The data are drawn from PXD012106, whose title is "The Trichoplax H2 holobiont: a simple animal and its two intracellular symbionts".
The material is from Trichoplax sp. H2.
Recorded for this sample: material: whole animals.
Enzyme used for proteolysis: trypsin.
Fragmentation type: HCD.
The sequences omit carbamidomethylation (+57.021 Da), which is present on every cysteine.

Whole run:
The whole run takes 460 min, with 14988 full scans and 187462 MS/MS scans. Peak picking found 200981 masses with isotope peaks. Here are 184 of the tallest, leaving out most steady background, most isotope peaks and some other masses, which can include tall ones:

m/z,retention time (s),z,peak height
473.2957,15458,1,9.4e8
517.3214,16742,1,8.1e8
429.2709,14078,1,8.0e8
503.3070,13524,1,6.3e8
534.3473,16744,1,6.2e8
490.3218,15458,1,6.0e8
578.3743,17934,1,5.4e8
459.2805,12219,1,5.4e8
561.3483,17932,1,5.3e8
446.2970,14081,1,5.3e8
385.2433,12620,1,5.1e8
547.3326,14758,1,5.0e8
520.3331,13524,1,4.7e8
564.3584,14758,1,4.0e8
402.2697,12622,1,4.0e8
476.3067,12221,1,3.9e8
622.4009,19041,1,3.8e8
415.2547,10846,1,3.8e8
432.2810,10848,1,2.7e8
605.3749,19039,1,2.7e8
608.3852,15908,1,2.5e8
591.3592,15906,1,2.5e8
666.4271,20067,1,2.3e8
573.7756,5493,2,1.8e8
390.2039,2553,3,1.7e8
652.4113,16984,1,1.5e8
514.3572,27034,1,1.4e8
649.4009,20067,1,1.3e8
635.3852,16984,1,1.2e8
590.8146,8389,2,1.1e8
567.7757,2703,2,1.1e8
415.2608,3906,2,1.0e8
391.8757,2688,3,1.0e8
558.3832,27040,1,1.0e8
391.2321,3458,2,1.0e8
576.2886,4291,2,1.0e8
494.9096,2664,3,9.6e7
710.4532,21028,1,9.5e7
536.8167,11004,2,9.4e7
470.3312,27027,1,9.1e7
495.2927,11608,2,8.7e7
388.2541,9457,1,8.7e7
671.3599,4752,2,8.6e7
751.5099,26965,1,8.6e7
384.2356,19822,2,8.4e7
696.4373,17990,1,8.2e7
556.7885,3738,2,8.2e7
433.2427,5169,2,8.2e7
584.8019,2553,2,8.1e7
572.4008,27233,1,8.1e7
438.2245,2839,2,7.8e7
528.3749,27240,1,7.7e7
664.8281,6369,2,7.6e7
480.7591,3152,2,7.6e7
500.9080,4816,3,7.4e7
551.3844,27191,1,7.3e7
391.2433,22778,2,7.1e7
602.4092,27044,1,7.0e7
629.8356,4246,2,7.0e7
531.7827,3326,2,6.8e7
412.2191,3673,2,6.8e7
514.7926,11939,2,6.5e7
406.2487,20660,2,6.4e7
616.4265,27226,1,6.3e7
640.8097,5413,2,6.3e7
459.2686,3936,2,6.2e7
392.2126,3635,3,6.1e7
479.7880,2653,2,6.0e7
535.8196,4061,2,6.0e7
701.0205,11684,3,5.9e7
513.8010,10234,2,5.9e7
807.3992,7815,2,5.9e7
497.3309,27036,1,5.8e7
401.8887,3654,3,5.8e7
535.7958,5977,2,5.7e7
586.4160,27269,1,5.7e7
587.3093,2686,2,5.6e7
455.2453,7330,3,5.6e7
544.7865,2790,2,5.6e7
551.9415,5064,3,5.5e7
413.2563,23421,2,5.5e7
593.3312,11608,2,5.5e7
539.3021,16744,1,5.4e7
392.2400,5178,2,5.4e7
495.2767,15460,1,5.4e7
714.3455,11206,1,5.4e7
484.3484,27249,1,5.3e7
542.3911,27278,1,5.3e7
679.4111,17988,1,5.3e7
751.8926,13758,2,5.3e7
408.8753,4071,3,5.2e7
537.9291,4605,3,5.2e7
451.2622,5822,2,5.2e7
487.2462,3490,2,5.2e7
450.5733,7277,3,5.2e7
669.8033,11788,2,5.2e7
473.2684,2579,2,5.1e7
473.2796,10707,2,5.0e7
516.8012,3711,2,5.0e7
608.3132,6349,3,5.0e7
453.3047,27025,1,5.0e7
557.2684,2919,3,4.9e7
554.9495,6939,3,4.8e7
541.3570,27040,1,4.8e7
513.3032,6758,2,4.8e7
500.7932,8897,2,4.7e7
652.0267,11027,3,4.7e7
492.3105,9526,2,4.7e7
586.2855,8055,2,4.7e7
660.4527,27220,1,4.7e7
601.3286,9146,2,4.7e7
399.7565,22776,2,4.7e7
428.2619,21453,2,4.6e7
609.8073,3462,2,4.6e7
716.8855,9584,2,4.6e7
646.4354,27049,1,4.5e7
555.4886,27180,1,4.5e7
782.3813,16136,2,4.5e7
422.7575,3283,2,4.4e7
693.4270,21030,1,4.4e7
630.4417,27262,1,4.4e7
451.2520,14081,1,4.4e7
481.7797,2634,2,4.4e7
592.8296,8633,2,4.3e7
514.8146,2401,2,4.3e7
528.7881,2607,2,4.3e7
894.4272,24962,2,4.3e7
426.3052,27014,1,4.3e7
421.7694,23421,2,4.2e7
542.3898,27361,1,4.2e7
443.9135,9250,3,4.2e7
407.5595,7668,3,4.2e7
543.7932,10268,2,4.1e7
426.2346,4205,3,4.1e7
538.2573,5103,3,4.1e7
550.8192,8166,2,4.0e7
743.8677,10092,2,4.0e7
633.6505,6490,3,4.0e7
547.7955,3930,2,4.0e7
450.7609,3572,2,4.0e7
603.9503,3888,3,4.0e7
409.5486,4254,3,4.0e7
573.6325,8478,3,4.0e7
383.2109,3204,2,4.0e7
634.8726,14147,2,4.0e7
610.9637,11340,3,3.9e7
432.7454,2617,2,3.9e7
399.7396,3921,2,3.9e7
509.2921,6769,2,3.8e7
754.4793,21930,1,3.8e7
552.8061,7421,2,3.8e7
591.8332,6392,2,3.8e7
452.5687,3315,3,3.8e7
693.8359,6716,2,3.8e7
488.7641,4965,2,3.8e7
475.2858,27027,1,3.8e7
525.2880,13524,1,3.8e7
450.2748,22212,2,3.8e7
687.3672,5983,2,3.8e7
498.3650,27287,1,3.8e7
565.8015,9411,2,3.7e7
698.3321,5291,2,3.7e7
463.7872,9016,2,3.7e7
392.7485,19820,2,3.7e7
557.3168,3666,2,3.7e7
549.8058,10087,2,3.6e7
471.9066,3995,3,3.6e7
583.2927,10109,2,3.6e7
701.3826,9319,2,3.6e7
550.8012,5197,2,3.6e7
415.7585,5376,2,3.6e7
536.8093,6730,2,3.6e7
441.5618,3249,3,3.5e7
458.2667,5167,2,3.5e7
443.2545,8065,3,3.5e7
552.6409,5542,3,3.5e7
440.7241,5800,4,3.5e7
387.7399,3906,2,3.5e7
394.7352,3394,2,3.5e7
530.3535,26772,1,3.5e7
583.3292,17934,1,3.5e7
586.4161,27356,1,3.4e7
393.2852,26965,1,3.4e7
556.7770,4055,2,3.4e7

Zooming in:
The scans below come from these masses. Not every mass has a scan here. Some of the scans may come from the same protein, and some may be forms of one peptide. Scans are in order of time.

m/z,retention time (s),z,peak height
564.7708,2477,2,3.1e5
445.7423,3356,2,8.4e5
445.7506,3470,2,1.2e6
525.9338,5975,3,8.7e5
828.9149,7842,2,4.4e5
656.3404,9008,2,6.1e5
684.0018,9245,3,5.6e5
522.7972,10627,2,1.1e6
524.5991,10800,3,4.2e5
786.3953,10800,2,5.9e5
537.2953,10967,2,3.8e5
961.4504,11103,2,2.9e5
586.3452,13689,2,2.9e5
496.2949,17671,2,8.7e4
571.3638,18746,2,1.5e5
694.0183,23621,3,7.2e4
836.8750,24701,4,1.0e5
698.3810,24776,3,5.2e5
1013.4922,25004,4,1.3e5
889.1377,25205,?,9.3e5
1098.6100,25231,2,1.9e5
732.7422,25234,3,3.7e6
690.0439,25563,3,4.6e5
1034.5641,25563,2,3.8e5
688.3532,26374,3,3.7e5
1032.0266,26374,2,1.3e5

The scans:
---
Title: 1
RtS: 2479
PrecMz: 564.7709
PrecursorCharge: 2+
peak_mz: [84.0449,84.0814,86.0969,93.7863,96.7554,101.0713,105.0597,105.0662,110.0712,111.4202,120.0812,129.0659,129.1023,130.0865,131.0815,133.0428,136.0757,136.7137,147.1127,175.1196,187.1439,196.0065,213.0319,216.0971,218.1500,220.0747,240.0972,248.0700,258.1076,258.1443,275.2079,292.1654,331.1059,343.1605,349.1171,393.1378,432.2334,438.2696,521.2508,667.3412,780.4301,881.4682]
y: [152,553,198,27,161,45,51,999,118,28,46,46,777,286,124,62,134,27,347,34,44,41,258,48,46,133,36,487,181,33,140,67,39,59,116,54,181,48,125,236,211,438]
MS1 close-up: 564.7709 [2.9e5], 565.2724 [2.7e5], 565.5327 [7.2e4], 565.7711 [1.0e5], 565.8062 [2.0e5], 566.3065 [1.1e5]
Matched peaks: immonium K-NH3 at 84.08; immonium L/I at 86.10; y1-H2O at 129.10; y1-NH3 at 130.09; immonium C(cam) at 133.04; immonium Y at 136.08; y1 at 147.11; a2 at 220.07; b2 at 248.07; y2 at 275.21; int. YK at 292.17; b3-H2O at 331.11; int. LND at 343.16; b3 at 349.12; int. NDY at 393.14; y7-H2O²⁺ at 432.23; y3 at 438.27; y8²⁺ at 521.25; y5 at 667.34; y6 at 780.43; y7 at 881.47
Putative IDs:
  SCTLNDYKK | 99%

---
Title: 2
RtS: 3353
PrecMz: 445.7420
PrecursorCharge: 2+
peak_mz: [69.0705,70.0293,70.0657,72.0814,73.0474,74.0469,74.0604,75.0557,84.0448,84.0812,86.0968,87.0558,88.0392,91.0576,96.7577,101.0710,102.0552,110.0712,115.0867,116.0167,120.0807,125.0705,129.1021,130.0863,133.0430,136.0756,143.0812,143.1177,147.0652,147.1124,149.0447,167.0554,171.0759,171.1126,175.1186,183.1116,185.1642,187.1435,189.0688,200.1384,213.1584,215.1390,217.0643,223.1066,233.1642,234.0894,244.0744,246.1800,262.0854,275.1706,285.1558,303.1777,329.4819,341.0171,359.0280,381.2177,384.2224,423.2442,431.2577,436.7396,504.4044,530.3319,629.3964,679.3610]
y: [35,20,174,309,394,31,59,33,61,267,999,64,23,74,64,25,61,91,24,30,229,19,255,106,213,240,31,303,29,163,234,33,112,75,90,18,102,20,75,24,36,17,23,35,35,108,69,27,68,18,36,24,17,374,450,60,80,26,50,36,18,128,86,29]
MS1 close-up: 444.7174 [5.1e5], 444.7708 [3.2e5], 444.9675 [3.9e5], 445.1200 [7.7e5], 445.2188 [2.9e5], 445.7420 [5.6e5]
Matched peaks: immonium V at 72.08; immonium T at 74.06; immonium K-NH3 at 84.08; immonium N at 87.06; y1-H2O at 129.10; y1-NH3 at 130.09; a1 at 133.04; y1 at 147.11; a2 at 234.09; b2-H2O at 244.07; y2 at 246.18; b2 at 262.09; y4 at 431.26; precursor-H2O²⁺ at 436.74; y5 at 530.33; y6 at 629.40
Putative IDs:
  CTVVNAVK | 98%

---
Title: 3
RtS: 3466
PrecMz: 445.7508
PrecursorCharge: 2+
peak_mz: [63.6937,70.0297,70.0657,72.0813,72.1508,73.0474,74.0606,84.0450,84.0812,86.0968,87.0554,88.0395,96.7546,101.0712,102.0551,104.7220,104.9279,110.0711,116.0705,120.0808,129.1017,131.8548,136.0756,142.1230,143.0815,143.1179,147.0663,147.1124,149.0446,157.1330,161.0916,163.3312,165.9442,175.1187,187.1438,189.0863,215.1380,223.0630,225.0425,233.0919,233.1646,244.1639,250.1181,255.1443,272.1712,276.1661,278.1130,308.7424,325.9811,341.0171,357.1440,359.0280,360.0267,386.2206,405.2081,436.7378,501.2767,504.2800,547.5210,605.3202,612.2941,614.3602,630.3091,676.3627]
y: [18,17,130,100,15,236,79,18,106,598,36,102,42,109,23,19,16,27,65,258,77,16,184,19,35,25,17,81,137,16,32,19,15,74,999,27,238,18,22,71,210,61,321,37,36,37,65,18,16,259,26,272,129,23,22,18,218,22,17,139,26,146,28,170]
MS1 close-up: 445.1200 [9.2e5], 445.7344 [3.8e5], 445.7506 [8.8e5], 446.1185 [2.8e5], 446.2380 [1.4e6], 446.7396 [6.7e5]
Matched peaks: immonium V at 72.08; a1 at 74.06; immonium E-H2O at 84.05; immonium L/I at 86.10; immonium E at 102.06; y1 at 175.12; a2 at 187.14; b2 at 215.14; y2 at 276.17; y7-H2O²⁺ at 386.22; y3 at 405.21; precursor-H2O²⁺ at 436.74; y4 at 504.28; y5 at 605.32; y6 at 676.36
Putative IDs:
  TLATVETR | 99%

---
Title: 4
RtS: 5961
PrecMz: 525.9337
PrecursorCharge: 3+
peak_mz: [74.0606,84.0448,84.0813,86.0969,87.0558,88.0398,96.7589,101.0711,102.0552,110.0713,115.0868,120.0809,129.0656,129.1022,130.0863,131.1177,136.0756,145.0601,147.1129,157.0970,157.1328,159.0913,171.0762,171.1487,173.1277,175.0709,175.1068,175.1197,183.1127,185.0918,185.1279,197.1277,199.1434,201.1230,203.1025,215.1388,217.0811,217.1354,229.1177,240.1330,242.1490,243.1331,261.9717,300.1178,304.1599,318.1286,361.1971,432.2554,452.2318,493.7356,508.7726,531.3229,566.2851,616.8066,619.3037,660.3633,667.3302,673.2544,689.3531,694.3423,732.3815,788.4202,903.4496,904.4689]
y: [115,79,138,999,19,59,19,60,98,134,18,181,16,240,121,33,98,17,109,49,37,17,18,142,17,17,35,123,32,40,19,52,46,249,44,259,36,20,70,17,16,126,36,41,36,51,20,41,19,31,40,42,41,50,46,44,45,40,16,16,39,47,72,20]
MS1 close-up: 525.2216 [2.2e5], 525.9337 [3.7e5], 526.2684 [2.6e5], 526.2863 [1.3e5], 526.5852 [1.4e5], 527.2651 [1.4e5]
Matched peaks: immonium T at 74.06; immonium E-H2O at 84.04; immonium K-NH3 at 84.08; immonium L/I at 86.10; immonium D at 88.04; immonium Q at 101.07; immonium E at 102.06; int. TT-CO at 175.11; y1 at 175.12; int. TT-H2O at 185.09; int. DI-CO at 201.12; int. TT at 203.10; a2 at 215.14; int. TD at 217.08; int. DI at 229.12; b2 at 243.13; int. TTD-H2O at 300.12; y2 at 304.16; int. TTD at 318.13; y3 at 432.26; y7²⁺ at 452.23; y8²⁺ at 508.77; y4 at 531.32; y9²⁺ at 566.29; y10²⁺ at 616.81; y5 at 660.36; y11²⁺ at 667.33; y6 at 788.42; y7 at 903.45
Putative IDs:
  LETTDIDQEVKER | 99%

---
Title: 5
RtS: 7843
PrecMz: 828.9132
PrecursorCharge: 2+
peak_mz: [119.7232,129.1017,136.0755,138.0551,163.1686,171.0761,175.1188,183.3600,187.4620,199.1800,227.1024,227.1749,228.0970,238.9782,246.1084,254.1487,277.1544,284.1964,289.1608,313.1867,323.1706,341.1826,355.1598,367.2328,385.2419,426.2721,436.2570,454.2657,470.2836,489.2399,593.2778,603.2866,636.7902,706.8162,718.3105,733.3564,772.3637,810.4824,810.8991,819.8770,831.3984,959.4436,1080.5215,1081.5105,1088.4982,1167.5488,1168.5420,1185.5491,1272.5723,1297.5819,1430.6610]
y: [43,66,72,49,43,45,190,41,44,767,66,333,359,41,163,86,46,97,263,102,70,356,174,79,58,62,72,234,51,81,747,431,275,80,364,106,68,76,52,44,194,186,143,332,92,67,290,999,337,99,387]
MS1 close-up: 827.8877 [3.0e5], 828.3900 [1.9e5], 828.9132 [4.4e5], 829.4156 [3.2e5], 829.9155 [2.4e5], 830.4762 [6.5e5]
Matched peaks: y1 at 175.12; a2 at 199.18; int. PE at 227.10; b2 at 227.17; int. GTS-H2O at 228.10; int. GTS at 246.11; b3 at 284.20; y2 at 289.16; int. PEQ at 355.16; b4-H2O at 367.23; b4 at 385.24; b5-H2O at 454.27; y4 at 489.24; y10²⁺ at 593.28; y5 at 603.29; y11²⁺ at 636.79; y13-H2O²⁺ at 706.82; y6 at 718.31; y14²⁺ at 772.36; y7 at 831.40; y8 at 959.44; y9 at 1088.50; y10-H2O at 1167.55; y10-NH3 at 1168.54; y10 at 1185.55; y11 at 1272.57; y13 at 1430.66
Putative IDs:
  ILGTSPEQIDNAENR | 99%

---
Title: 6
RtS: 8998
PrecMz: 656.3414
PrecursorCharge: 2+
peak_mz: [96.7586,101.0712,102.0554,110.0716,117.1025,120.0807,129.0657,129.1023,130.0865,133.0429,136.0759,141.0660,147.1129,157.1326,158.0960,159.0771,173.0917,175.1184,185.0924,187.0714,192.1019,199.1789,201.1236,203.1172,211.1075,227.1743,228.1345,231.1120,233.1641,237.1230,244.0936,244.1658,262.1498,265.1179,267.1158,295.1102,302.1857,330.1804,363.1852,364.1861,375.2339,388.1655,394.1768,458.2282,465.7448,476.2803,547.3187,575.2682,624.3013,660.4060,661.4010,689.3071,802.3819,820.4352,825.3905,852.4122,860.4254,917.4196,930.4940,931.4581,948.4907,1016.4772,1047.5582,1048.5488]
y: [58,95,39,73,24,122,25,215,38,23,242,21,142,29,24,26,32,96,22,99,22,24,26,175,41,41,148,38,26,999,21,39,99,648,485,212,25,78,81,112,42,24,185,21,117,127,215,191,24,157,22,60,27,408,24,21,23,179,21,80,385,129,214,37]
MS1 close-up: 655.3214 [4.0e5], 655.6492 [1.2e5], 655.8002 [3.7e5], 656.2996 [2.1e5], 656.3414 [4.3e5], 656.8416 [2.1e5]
Matched peaks: immonium Q at 101.07; immonium C(cam) at 133.04; immonium Y at 136.08; int. AT at 173.09; y1 at 175.12; int. IS at 201.12; int. VQ at 228.13; a2 at 237.12; y2 at 262.15; b2 at 265.12; b3 at 364.19; y3 at 375.23; int. VQC at 388.17; y8-H2O²⁺ at 465.74; y4 at 476.28; y5 at 547.32; y6 at 660.41; y7 at 820.44; y8-NH3 at 931.46; y8 at 948.49; y9 at 1047.56
Putative IDs:
  TYVQCIATISR | 99%

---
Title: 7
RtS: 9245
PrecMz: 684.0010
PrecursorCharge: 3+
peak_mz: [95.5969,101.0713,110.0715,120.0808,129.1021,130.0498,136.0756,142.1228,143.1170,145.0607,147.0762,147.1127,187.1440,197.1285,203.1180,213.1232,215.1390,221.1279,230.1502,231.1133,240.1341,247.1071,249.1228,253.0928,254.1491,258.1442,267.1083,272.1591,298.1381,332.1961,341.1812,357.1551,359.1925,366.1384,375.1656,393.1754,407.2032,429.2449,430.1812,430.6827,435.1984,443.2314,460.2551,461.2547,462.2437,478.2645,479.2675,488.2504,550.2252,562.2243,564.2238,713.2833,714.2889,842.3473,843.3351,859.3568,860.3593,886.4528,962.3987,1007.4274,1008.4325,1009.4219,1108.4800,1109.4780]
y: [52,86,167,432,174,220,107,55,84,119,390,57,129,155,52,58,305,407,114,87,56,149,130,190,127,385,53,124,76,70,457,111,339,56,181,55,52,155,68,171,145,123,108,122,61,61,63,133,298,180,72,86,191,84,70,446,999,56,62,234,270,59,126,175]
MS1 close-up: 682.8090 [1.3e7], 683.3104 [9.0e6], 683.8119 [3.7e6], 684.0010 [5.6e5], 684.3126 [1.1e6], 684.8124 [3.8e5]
Matched peaks: immonium Q at 101.07; immonium F at 120.08; y1-H2O at 129.10; y1 at 147.11; y2-NH3 at 258.14; y4 at 429.24; y8 at 886.45; b9 at 1008.43
Putative IDs:
  KIADDTCFGGVENTIGPQK | 60%

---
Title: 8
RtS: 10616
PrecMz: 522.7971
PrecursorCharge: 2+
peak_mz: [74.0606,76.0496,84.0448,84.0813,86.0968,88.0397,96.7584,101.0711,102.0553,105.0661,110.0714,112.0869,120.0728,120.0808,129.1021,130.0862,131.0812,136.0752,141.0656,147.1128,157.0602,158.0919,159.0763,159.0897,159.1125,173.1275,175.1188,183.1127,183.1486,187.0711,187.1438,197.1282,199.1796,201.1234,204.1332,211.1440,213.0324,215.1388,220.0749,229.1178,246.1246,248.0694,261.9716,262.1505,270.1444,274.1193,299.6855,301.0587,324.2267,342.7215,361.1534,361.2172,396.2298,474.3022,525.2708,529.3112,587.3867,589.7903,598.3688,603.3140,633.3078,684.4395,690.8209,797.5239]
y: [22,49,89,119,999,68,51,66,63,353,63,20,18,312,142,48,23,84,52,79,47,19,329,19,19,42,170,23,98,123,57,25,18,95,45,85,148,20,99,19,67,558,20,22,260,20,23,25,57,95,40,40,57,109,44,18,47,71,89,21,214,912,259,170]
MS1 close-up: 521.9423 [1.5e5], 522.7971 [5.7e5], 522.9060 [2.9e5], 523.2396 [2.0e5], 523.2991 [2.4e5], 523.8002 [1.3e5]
Matched peaks: immonium L/I at 86.10; immonium R-NH3 at 112.09; y1-NH3 at 158.09; y1 at 175.12; int. LP-CO at 183.15; int. LP at 211.14; a2 at 220.07; int. CL-CO at 246.12; b2 at 248.07; y2 at 262.15; int. CL at 274.12; int. LPI at 324.23; y6²⁺ at 342.72; b3 at 361.15; y3 at 361.22; y4 at 474.30; y5 at 587.39; y6 at 684.44; y7 at 797.52
Putative IDs:
  SCLPILVSR | 99%

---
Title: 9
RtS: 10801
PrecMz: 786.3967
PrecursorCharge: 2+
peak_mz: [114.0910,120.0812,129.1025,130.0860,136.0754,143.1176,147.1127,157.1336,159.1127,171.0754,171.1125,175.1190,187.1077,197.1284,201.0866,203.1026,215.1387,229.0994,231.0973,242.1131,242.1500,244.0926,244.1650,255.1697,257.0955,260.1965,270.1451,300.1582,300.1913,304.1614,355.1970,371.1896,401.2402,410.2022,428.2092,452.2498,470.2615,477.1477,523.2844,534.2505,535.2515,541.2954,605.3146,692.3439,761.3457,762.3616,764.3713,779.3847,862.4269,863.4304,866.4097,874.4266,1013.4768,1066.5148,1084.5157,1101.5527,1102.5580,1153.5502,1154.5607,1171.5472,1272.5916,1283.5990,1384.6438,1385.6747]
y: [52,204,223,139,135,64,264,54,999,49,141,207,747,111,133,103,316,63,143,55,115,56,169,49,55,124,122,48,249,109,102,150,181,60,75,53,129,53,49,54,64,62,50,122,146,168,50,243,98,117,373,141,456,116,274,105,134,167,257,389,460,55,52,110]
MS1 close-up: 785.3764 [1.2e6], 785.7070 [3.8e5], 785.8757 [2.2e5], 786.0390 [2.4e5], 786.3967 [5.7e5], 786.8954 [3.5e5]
Matched peaks: immonium F at 120.08; y1-H2O at 129.10; y1-NH3 at 130.09; y1 at 147.11; a2 at 159.11; b2 at 187.11; int. IT-H2O at 197.13; int. IT at 215.14; y2 at 260.20; b3 at 300.19; b4 at 401.24; b5-H2O at 470.26; y10-NH3²⁺ at 534.25; b6-H2O at 541.30; y5 at 605.31; y6 at 692.34; y7 at 779.38; b9-H2O at 862.43; y8 at 866.41; y9 at 1013.48; y10 at 1084.52; y11 at 1171.55; y12 at 1272.59; y13 at 1385.67
Putative IDs:
  SVITSAFSSSSEEIK | 99%

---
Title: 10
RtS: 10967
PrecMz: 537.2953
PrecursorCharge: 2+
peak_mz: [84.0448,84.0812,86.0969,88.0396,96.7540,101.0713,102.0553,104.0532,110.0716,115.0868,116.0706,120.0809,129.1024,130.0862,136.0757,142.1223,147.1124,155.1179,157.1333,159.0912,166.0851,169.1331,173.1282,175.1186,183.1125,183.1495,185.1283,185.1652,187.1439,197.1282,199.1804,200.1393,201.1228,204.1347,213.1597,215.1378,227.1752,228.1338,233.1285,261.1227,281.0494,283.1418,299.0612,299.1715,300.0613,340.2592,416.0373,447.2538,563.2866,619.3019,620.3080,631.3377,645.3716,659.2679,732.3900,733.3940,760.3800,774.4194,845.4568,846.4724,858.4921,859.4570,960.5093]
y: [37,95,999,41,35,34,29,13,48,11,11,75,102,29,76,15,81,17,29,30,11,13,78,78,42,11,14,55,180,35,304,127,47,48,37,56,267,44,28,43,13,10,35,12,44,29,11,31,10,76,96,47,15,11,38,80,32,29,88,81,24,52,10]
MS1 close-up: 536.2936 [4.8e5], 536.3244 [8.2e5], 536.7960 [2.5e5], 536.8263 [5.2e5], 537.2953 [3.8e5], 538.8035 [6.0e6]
Matched peaks: immonium E-H2O at 84.04; immonium L/I at 86.10; immonium D at 88.04; immonium E at 102.06; y1 at 175.12; a2 at 187.14; b2-H2O at 197.13; b2 at 215.14; y5 at 631.34; y6 at 760.38; y7 at 859.46; y8 at 960.51
Putative IDs:
  LTVEDIVER | 99%

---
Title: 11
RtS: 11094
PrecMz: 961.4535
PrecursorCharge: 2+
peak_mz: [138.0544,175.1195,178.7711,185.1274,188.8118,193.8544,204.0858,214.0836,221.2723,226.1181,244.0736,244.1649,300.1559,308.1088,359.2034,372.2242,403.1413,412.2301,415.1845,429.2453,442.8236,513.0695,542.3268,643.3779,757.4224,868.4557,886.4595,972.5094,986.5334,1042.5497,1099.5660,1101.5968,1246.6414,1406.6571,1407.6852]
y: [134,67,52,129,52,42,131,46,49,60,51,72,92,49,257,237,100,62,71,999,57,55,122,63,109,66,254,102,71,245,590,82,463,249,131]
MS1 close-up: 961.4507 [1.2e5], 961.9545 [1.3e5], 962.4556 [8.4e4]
Matched peaks: b2 at 185.13; int. PQ at 226.12; b3 at 300.16; int. CF at 308.11; y3 at 372.22; b4 at 415.18; y4 at 429.25; y5 at 542.33; y6 at 643.38; y7 at 757.42; y8-H2O at 868.46; y8 at 886.46; y10 at 1042.55; y11 at 1099.57; y12 at 1246.64; y13 at 1406.66
Putative IDs:
  IADDTCFGGVENTIGPQK | 99%

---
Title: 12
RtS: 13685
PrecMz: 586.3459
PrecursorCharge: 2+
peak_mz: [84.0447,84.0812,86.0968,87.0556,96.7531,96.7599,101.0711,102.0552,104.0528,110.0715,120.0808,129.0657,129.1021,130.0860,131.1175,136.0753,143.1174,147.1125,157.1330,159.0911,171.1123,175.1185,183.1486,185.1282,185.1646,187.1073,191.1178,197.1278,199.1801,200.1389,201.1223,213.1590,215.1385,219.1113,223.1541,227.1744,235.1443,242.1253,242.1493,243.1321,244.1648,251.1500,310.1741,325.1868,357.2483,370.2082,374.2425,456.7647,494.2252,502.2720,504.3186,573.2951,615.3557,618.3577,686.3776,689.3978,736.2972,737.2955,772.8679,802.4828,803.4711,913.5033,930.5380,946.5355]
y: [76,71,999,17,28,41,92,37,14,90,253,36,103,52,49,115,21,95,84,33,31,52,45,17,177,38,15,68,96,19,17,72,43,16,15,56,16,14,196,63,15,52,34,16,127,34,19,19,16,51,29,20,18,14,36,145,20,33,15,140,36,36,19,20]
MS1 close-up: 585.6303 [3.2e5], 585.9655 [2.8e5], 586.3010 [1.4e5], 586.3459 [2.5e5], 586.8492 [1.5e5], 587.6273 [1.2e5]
Matched peaks: immonium Q-NH3 at 84.04; immonium K-NH3 at 84.08; immonium L/I at 86.10; immonium N at 87.06; a2 at 101.07; immonium F at 120.08; b2 at 129.07; y1-H2O at 129.10; y1-NH3 at 130.09; y1 at 147.11; int. AL-CO at 157.13; int. AL at 185.13; b3 at 242.15; y3 at 357.25; b4 at 370.21; y4 at 504.32; y5 at 618.36; y6 at 689.40; y7 at 802.48; y8 at 930.54
Putative IDs:
  GALQIANFPLK | 99%

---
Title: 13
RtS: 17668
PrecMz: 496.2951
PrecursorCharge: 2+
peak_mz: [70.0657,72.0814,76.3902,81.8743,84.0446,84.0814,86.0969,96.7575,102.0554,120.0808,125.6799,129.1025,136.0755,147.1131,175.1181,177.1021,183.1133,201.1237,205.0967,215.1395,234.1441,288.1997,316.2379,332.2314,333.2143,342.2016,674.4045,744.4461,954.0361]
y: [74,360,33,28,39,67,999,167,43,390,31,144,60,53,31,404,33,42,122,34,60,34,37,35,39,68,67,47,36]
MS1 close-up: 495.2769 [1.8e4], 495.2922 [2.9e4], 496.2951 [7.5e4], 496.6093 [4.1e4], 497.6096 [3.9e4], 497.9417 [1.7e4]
Matched peaks: immonium V at 72.08; immonium K-NH3 at 84.08; immonium L/I at 86.10; immonium F at 120.08; y1-H2O at 129.10; y1 at 147.11; a2 at 177.10; b2 at 205.10; y4-NH3²⁺ at 215.14; y2 at 234.14; y3 at 333.21; int. LDL at 342.20; y6 at 674.40
Putative IDs:
  GFLDLLVSK | 75%

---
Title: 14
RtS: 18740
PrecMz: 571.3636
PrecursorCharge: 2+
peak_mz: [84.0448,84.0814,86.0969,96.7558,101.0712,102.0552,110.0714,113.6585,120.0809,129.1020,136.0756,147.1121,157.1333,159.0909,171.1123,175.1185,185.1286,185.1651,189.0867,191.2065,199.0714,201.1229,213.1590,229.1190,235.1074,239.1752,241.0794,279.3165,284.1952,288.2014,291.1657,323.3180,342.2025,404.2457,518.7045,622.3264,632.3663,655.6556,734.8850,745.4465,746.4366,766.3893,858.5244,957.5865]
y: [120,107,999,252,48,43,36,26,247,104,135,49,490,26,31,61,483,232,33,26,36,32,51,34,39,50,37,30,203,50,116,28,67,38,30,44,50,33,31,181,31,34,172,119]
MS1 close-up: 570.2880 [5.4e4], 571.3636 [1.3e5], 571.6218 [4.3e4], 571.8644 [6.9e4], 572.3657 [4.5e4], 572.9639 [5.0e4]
Matched peaks: immonium K-NH3 at 84.08; immonium L/I at 86.10; y1-H2O at 129.10; y1 at 147.11; a2 at 157.13; int. IG at 171.11; b2 at 185.13; int. LV-CO at 185.17; int. LD-CO at 201.12; int. LV at 213.16; int. LD at 229.12; b3 at 284.20; y3 at 291.17; int. LLD at 342.20; y4 at 404.25; y6 at 632.37; y7 at 745.45; y8 at 858.52; y9 at 957.59
Putative IDs:
  ALVLLDLIGSK | 99%

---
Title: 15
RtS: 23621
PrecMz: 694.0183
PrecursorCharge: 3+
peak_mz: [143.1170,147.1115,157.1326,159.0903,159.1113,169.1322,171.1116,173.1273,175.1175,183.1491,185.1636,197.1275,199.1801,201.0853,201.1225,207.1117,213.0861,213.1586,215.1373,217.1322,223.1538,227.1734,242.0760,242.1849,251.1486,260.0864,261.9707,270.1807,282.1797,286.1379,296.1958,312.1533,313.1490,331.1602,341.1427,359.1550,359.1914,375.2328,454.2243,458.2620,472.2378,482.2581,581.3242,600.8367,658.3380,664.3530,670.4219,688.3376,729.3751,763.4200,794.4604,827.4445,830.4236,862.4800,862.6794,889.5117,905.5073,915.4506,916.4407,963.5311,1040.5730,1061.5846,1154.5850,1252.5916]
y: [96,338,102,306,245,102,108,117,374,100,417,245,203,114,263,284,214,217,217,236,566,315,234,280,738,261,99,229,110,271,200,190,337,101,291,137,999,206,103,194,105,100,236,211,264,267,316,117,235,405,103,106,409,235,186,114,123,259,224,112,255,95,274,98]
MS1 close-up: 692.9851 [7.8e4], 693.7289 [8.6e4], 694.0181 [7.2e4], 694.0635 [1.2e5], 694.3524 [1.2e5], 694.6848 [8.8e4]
Matched peaks: y1 at 175.12; a2 at 223.15; b2 at 251.15; y3 at 375.23; precursor-NH3³⁺ at 688.34; y8 at 889.51; y16²⁺ at 915.45; y10 at 1061.58
Putative IDs:
  HLAEFYEEATGTKLDSIR | 90%
Likely interfering peptide: GDSVILVLKNPLTAAEVPDK/3 at m/z 693.73, with y1 at 147.11; b3 at 260.09; b4 at 359.16; y3 at 359.19; b5 at 472.24; y6 at 658.34; y7 at 729.38; y8 at 830.42

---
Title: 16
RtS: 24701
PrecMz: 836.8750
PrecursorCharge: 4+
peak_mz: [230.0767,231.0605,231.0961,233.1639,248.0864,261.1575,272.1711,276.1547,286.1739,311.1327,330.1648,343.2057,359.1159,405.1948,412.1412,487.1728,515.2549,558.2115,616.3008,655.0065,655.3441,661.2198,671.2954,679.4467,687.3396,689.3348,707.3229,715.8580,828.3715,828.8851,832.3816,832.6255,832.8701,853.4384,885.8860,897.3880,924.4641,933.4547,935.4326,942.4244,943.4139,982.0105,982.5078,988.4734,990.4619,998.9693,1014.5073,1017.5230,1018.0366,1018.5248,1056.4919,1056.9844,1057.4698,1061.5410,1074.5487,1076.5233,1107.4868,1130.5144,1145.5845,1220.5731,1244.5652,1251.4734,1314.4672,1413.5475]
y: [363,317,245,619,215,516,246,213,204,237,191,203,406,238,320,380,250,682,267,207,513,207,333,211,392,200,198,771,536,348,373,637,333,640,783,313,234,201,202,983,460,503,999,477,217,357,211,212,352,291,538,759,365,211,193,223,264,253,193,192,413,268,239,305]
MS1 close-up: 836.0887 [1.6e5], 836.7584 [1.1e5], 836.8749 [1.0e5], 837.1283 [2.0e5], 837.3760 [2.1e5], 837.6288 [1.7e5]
Matched peaks: b2 at 231.06; y2 at 276.15; b3 at 359.12; y3 at 405.19; b4 at 487.17; b5 at 558.21; b6 at 671.30; y14²⁺ at 828.37; precursor-H2O⁴⁺ at 832.38; precursor-NH3⁴⁺ at 832.63; precursor-NH3⁴⁺ M+1 at 832.87; y7 at 853.44; y15²⁺ at 885.89; y8 at 924.46; y16²⁺ at 942.42; y17-NH3²⁺ at 990.46; y17²⁺ at 998.97; y18²⁺ at 1056.49; y18²⁺ M+1 at 1056.98; y9 at 1061.54; y21²⁺ at 1244.57
Putative IDs:
  DDQQALWDNFDIIDCFATDHAPHTIEEK | 99%

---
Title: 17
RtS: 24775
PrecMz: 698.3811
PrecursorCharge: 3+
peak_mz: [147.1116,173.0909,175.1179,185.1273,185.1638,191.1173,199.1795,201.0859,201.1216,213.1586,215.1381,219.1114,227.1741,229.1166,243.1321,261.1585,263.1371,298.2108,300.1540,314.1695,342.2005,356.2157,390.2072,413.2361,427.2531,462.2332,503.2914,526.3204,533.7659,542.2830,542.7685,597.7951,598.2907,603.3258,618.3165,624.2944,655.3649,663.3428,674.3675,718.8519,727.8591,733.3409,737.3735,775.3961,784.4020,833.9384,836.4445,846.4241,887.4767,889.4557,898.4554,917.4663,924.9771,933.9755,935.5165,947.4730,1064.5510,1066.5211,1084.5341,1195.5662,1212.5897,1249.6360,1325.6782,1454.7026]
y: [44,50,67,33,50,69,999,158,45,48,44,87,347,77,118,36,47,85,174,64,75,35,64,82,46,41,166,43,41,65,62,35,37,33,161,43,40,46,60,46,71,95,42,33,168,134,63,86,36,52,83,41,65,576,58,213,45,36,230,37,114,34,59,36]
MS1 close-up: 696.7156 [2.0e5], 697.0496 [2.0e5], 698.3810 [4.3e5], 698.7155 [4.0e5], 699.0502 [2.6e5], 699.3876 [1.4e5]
Matched peaks: int. AE-CO at 173.09; y1 at 175.12; int. IA at 185.13; int. VL-CO at 185.16; a2 at 199.18; int. AE at 201.09; int. LS at 201.12; int. VL at 213.16; int. TL at 215.14; b2 at 227.17; int. EV at 229.12; int. LE at 243.13; b3 at 298.21; int. AEV at 300.15; int. IAE at 314.17; int. EVL at 342.20; int. LEL at 356.22; y3 at 390.21; int. IAEV at 413.24; b4 at 427.25; y4 at 503.29; b5 at 526.32; y9-H2O²⁺ at 533.77; y9²⁺ at 542.77; y10-H2O²⁺ at 597.80; y10-NH3²⁺ at 598.29; y5 at 618.32; y11²⁺ at 663.34; y12-H2O²⁺ at 718.85; y12²⁺ at 727.86; y6 at 733.34; y13-H2O²⁺ at 775.40; y13²⁺ at 784.40; y14²⁺ at 833.94; y7 at 846.42; y15-H2O²⁺ at 889.46; y15²⁺ at 898.46; y16-H2O²⁺ at 924.98; y16²⁺ at 933.98; y8 at 947.47; y9-H2O at 1066.52; y9 at 1084.53; y10-NH3 at 1195.57; y10 at 1212.59; y11 at 1325.68; y12 at 1454.70
Putative IDs:
  LIAEVLELQHTLDDLSQR | 99%

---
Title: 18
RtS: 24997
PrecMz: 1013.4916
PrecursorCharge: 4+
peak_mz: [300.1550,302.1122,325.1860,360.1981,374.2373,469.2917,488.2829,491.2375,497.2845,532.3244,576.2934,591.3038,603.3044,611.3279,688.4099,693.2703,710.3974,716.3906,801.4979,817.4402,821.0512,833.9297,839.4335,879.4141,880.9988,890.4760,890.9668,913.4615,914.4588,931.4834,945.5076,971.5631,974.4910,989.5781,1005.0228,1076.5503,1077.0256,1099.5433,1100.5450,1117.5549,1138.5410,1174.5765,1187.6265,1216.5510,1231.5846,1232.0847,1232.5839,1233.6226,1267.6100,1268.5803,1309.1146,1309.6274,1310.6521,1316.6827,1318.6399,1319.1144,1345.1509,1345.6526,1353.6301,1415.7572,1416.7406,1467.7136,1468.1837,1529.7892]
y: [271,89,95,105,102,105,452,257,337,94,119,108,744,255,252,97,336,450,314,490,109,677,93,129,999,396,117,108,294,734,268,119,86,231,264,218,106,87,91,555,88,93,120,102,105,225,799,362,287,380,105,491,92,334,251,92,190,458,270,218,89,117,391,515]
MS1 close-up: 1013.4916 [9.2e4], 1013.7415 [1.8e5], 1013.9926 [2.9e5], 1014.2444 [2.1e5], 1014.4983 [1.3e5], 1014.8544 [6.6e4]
Matched peaks: int. ALD at 300.16; int. DW at 302.11; b4 at 325.19; y3 at 374.24; y4 at 488.28; int. PALHL at 532.32; y5 at 603.30; b7 at 688.41; y6 at 716.39; b8 at 801.50; y7 at 817.44; y8-H2O at 913.46; y8-NH3 at 914.46; y8 at 931.48; b10-H2O at 971.56; b10 at 989.58; y9-H2O at 1099.54; y9-NH3 at 1100.55; y9 at 1117.55; b21²⁺ at 1174.58; b22²⁺ at 1232.08; y10 at 1232.58; b23²⁺ at 1267.61; b24-H2O²⁺ at 1309.11; y11 at 1345.65; b25²⁺ at 1353.63; b27²⁺ at 1467.71
Putative IDs:
  GVPALHLISTPFPDAWHTYEDDATALDWNTIDNLNK | 90%

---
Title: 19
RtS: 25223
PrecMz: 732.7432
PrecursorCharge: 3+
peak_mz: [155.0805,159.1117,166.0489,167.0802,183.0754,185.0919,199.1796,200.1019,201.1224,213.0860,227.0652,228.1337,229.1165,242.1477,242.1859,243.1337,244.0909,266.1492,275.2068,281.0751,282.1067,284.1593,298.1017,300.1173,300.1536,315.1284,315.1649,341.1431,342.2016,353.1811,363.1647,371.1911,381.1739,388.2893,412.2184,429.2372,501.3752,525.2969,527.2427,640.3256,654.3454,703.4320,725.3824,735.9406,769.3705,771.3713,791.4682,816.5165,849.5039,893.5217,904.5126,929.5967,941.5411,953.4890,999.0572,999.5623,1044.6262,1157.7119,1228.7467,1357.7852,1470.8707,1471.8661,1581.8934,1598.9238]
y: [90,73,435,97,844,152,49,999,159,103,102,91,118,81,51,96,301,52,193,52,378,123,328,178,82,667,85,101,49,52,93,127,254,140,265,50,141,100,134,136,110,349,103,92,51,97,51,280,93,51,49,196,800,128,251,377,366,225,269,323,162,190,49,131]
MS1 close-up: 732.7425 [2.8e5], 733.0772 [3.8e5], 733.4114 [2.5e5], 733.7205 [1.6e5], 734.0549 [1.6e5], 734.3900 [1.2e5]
Matched peaks: int. PS-H2O at 167.08; b2-NH3 at 183.08; int. PS at 185.09; b2 at 200.10; int. LS at 201.12; int. DP at 213.09; int. VQ at 228.13; int. LD at 229.12; int. QL at 242.15; int. LK at 242.19; int. LE at 243.13; int. QD at 244.09; int. PSV-H2O at 266.15; y2 at 275.21; int. DPS-H2O at 282.11; int. PSV at 284.16; b3-NH3 at 298.10; int. DPS at 300.12; int. ALD at 300.15; b3 at 315.13; int. SVQ at 315.16; int. QDP at 341.14; int. LDI at 342.20; int. QLE-H2O at 353.18; int. QLE at 371.19; y3 at 388.29; int. PSVQ at 412.22; y4 at 501.38; int. PSVQL at 525.30; int. PSVQLE at 654.35; y6 at 703.43; y13²⁺ at 735.94; y7 at 816.52; y15²⁺ at 849.50; y8 at 929.60; y17²⁺ at 941.54; y18²⁺ at 999.06; y18²⁺ M+1 at 999.56; y9 at 1044.63; y10 at 1157.71; y11 at 1228.75; y12 at 1357.79; y13 at 1470.87; y13 M+1 at 1471.87; y14-NH3 at 1581.89; y14 at 1598.92
Putative IDs:
  AQDPSVQLEALDILSDILKK | 99%

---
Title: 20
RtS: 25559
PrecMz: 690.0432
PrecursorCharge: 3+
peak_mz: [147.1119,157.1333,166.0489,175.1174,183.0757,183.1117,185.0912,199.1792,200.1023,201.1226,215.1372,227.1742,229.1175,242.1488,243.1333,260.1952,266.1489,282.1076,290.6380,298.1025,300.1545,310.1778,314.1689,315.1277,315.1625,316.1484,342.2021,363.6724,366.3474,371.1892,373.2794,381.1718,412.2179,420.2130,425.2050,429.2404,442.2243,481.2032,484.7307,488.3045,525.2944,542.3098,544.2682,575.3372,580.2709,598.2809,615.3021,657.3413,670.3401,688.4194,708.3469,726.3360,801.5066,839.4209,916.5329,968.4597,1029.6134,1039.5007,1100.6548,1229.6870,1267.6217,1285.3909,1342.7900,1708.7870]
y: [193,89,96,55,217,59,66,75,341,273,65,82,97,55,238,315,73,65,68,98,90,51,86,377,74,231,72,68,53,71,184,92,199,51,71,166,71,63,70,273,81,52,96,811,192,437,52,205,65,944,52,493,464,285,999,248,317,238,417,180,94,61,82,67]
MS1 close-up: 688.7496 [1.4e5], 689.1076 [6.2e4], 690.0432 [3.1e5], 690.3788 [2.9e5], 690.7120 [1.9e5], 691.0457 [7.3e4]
Relative to scan 19, the neutral mass is about 128.10 Da lighter. Shared peaks include that scan's b2 and b3. Shifted by that mass: that scan's y2 to 147.11 (y1 here), y3 to 260.20 (y2 here), y4 to 373.28 (y3 here), y6 to 575.34 (y5 here), y7 to 688.42 (y6 here).
Matched peaks: y1 at 147.11; b2-NH3 at 183.08; int. LS-H2O at 183.11; int. PS at 185.09; int. IL-CO at 199.18; b2 at 200.10; int. LS at 201.12; int. LE-CO at 215.14; int. IL at 227.17; int. LD at 229.12; int. QL at 242.15; int. LE at 243.13; y2 at 260.20; b3-NH3 at 298.10; int. ALD at 300.15; int. LEA at 314.17; b3 at 315.13; int. SVQ at 315.16; int. LSD at 316.15; int. LDI at 342.20; int. QLE at 371.19; y3 at 373.28; int. PSVQ at 412.22; int. QLEA at 442.22; b5-H2O at 481.20; y4 at 488.30; y10-NH3²⁺ at 542.31; y5 at 575.34; b6-H2O at 580.27; b6 at 598.28; y6 at 688.42; b7 at 726.34; y7 at 801.51; b8 at 839.42; y8 at 916.53; b9 at 968.46; y9 at 1029.61; b10 at 1039.50; y10 at 1100.65; y11 at 1229.69; b12 at 1267.62; y12 at 1342.79
Putative IDs:
  AQDPSVQLEALDILSDILK | 99%

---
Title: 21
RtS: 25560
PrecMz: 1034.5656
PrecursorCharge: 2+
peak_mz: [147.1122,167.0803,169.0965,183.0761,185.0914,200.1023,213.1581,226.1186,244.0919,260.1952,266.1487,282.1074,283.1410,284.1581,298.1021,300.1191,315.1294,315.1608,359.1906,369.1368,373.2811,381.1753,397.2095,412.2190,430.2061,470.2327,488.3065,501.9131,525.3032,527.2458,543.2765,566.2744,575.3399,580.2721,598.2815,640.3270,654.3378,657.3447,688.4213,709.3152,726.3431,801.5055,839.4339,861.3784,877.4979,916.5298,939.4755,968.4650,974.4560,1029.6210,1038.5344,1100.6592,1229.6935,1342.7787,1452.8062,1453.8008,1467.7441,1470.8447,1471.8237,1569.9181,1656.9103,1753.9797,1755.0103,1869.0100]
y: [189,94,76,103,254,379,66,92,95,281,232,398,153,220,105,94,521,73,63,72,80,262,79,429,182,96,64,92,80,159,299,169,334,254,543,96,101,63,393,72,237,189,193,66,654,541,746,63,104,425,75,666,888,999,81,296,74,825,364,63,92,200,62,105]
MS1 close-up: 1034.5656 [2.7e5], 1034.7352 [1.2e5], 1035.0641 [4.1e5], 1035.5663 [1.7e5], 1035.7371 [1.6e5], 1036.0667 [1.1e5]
Same neutral mass as scan 20, at another charge and at about the same time. The peaks in common include scan 20's y5, y6, y7, y8, y9, y10, y11 and y12.
Matched peaks: y1 at 147.11; int. PS-H2O at 167.08; b2-NH3 at 183.08; int. PS at 185.09; b2 at 200.10; int. QD at 244.09; y2 at 260.20; int. PSV-H2O at 266.15; int. DPS-H2O at 282.11; int. PSV at 284.16; b3-NH3 at 298.10; int. DPS at 300.12; b3 at 315.13; y3 at 373.28; int. PSVQ at 412.22; y4 at 488.31; int. PSVQL at 525.30; y5 at 575.34; b6-H2O at 580.27; b6 at 598.28; y6 at 688.42; b7-NH3 at 709.32; b7 at 726.34; y7 at 801.51; b8 at 839.43; y16²⁺ at 877.50; y8 at 916.53; b9 at 968.47; y9 at 1029.62; y10 at 1100.66; y11 at 1229.69; y12 at 1342.78; y13-H2O at 1452.81; y13-NH3 at 1453.80; y13 at 1470.84; y14 at 1569.92; y15 at 1656.91; y16 at 1753.98; y17 at 1869.01
Putative IDs:
  AQDPSVQLEALDILSDILK | 99%

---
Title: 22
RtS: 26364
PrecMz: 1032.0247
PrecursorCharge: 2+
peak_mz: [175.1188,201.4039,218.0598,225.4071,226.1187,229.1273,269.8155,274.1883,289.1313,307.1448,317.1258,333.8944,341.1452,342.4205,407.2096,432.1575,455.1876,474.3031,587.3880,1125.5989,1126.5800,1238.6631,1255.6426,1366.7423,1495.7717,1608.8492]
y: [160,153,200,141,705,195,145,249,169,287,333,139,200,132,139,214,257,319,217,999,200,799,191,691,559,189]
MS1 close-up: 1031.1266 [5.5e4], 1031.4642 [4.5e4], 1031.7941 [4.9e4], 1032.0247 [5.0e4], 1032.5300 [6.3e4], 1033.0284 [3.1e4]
Matched peaks: y1 at 175.12; int. PQ at 226.12; y2 at 274.19; int. PQD at 341.15; b5 at 455.19; y4 at 474.30; y5 at 587.39; y9 at 1125.60; y10 at 1238.66; y11 at 1366.74; y12 at 1495.77; y13 at 1608.85
Putative IDs:
  GGPQDLEQLFDEFLSIVR | 99%

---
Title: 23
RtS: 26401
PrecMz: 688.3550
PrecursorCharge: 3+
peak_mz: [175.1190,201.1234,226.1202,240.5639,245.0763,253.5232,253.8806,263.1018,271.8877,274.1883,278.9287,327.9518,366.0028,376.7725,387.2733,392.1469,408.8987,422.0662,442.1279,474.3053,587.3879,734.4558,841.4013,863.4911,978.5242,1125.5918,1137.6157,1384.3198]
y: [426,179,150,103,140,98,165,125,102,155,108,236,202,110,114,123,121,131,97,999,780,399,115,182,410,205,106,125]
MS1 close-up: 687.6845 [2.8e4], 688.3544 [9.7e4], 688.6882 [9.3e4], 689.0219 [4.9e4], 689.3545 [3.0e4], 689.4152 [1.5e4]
Same neutral mass as scan 22, at another charge. Shared peaks include that scan's y1, y2, y4, y5 and y9.
Matched peaks: y1 at 175.12; int. LS at 201.12; int. PQ at 226.12; int. DE at 245.08; int. FD at 263.10; y2 at 274.19; y3 at 387.27; int. FDE at 392.15; y4 at 474.31; y5 at 587.39; y6 at 734.46; y7 at 863.49; y8 at 978.52; y9 at 1125.59
Putative IDs:
  GGPQDLEQLFDEFLSIVR | 99%

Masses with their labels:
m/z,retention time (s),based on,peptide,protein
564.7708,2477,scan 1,SCTLNDYKK,VPS10 domain-containing protein (B3SCV0)
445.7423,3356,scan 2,CTVVNAVK,TATA-binding protein interacting (TIP20) domain-containing protein (B3SA82)
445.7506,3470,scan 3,TLATVETR,TATA-binding protein interacting (TIP20) domain-containing protein (B3SA82)
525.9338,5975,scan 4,LETTDIDQEVKER,TATA-binding protein interacting (TIP20) domain-containing protein (B3SA82)
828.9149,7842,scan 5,ILGTSPEQIDNAENR,Multifunctional protein CAD (B3S4V3)
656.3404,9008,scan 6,TYVQCIATISR,TATA-binding protein interacting (TIP20) domain-containing protein (B3SA82)
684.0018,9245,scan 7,KIADDTCFGGVENTIGPQK (uncertain),"VPS10 domain-containing protein (B3SCV0), if the peptide is right"
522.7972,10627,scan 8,SCLPILVSR,TATA-binding protein interacting (TIP20) domain-containing protein (B3SA82)
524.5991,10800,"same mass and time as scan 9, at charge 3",SVITSAFSSSSEEIK,TATA-binding protein interacting (TIP20) domain-containing protein (B3SA82)
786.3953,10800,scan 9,SVITSAFSSSSEEIK,TATA-binding protein interacting (TIP20) domain-containing protein (B3SA82)
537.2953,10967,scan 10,LTVEDIVER,Multifunctional protein CAD (B3S4V3)
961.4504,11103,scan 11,IADDTCFGGVENTIGPQK,VPS10 domain-containing protein (B3SCV0)
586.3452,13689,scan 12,GALQIANFPLK,VPS10 domain-containing protein (B3SCV0)
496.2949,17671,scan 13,GFLDLLVSK (uncertain),"VPS10 domain-containing protein (B3SCV0), if the peptide is right"
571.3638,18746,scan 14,ALVLLDLIGSK,Glutaminyl-peptide cyclotransferase (B3RJS8)
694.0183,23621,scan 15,HLAEFYEEATGTKLDSIR,Glutaminyl-peptide cyclotransferase (B3RJS8)
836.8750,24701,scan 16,DDQQALWDNFDIIDCFATDHAPHTIEEK,Multifunctional protein CAD (B3S4V3)
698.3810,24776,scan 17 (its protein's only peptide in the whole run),LIAEVLELQHTLDDLSQR,Short coiled-coil protein (B3S9W7) (rests on one peptide)
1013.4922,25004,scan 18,GVPALHLISTPFPDAWHTYEDDATALDWNTIDNLNK,Glutaminyl-peptide cyclotransferase (B3RJS8)
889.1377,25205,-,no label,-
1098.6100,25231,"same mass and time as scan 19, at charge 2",AQDPSVQLEALDILSDILKK,TATA-binding protein interacting (TIP20) domain-containing protein (B3SA82)
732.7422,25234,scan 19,AQDPSVQLEALDILSDILKK,TATA-binding protein interacting (TIP20) domain-containing protein (B3SA82)
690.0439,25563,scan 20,AQDPSVQLEALDILSDILK,TATA-binding protein interacting (TIP20) domain-containing protein (B3SA82)
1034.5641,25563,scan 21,AQDPSVQLEALDILSDILK,TATA-binding protein interacting (TIP20) domain-containing protein (B3SA82)
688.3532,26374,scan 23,GGPQDLEQLFDEFLSIVR,Multifunctional protein CAD (B3S4V3)
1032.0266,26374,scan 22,GGPQDLEQLFDEFLSIVR,Multifunctional protein CAD (B3S4V3)

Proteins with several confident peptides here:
- Scans 1, 11 and 12: 3 peptides of VPS10 domain-containing protein (TRIADDRAFT_62105, B3SCV0, Trichoplax adhaerens). These scans cover residues 315-325, 612-620 and 720-737 of its 875 residues. Scans 7 and 13 may belong here too.
- Scans 2, 3, 4, 6, 8, 9, 19, 20 and 21: 8 peptides of TATA-binding protein interacting (TIP20) domain-containing protein (TRIADDRAFT_51005, B3SA82, Trichoplax adhaerens). These scans cover residues 142-161, 230-240, 403-410, 573-585, 607-615, 843-857 and 959-966 of its 1207 residues.
- Scans 5, 10, 16, 22 and 23: 4 peptides of Multifunctional protein CAD (TRIADDRAFT_29177, B3S4V3, Trichoplax adhaerens). These scans cover residues 342-359, 1038-1052, 1669-1696 and 1724-1732 of its 2200 residues.
- Scans 14, 15 and 18: 3 peptides of Glutaminyl-peptide cyclotransferase (TRIADDRAFT_20276, B3RJS8, Trichoplax adhaerens). These scans cover residues 166-194 and 252-287 of its 299 residues.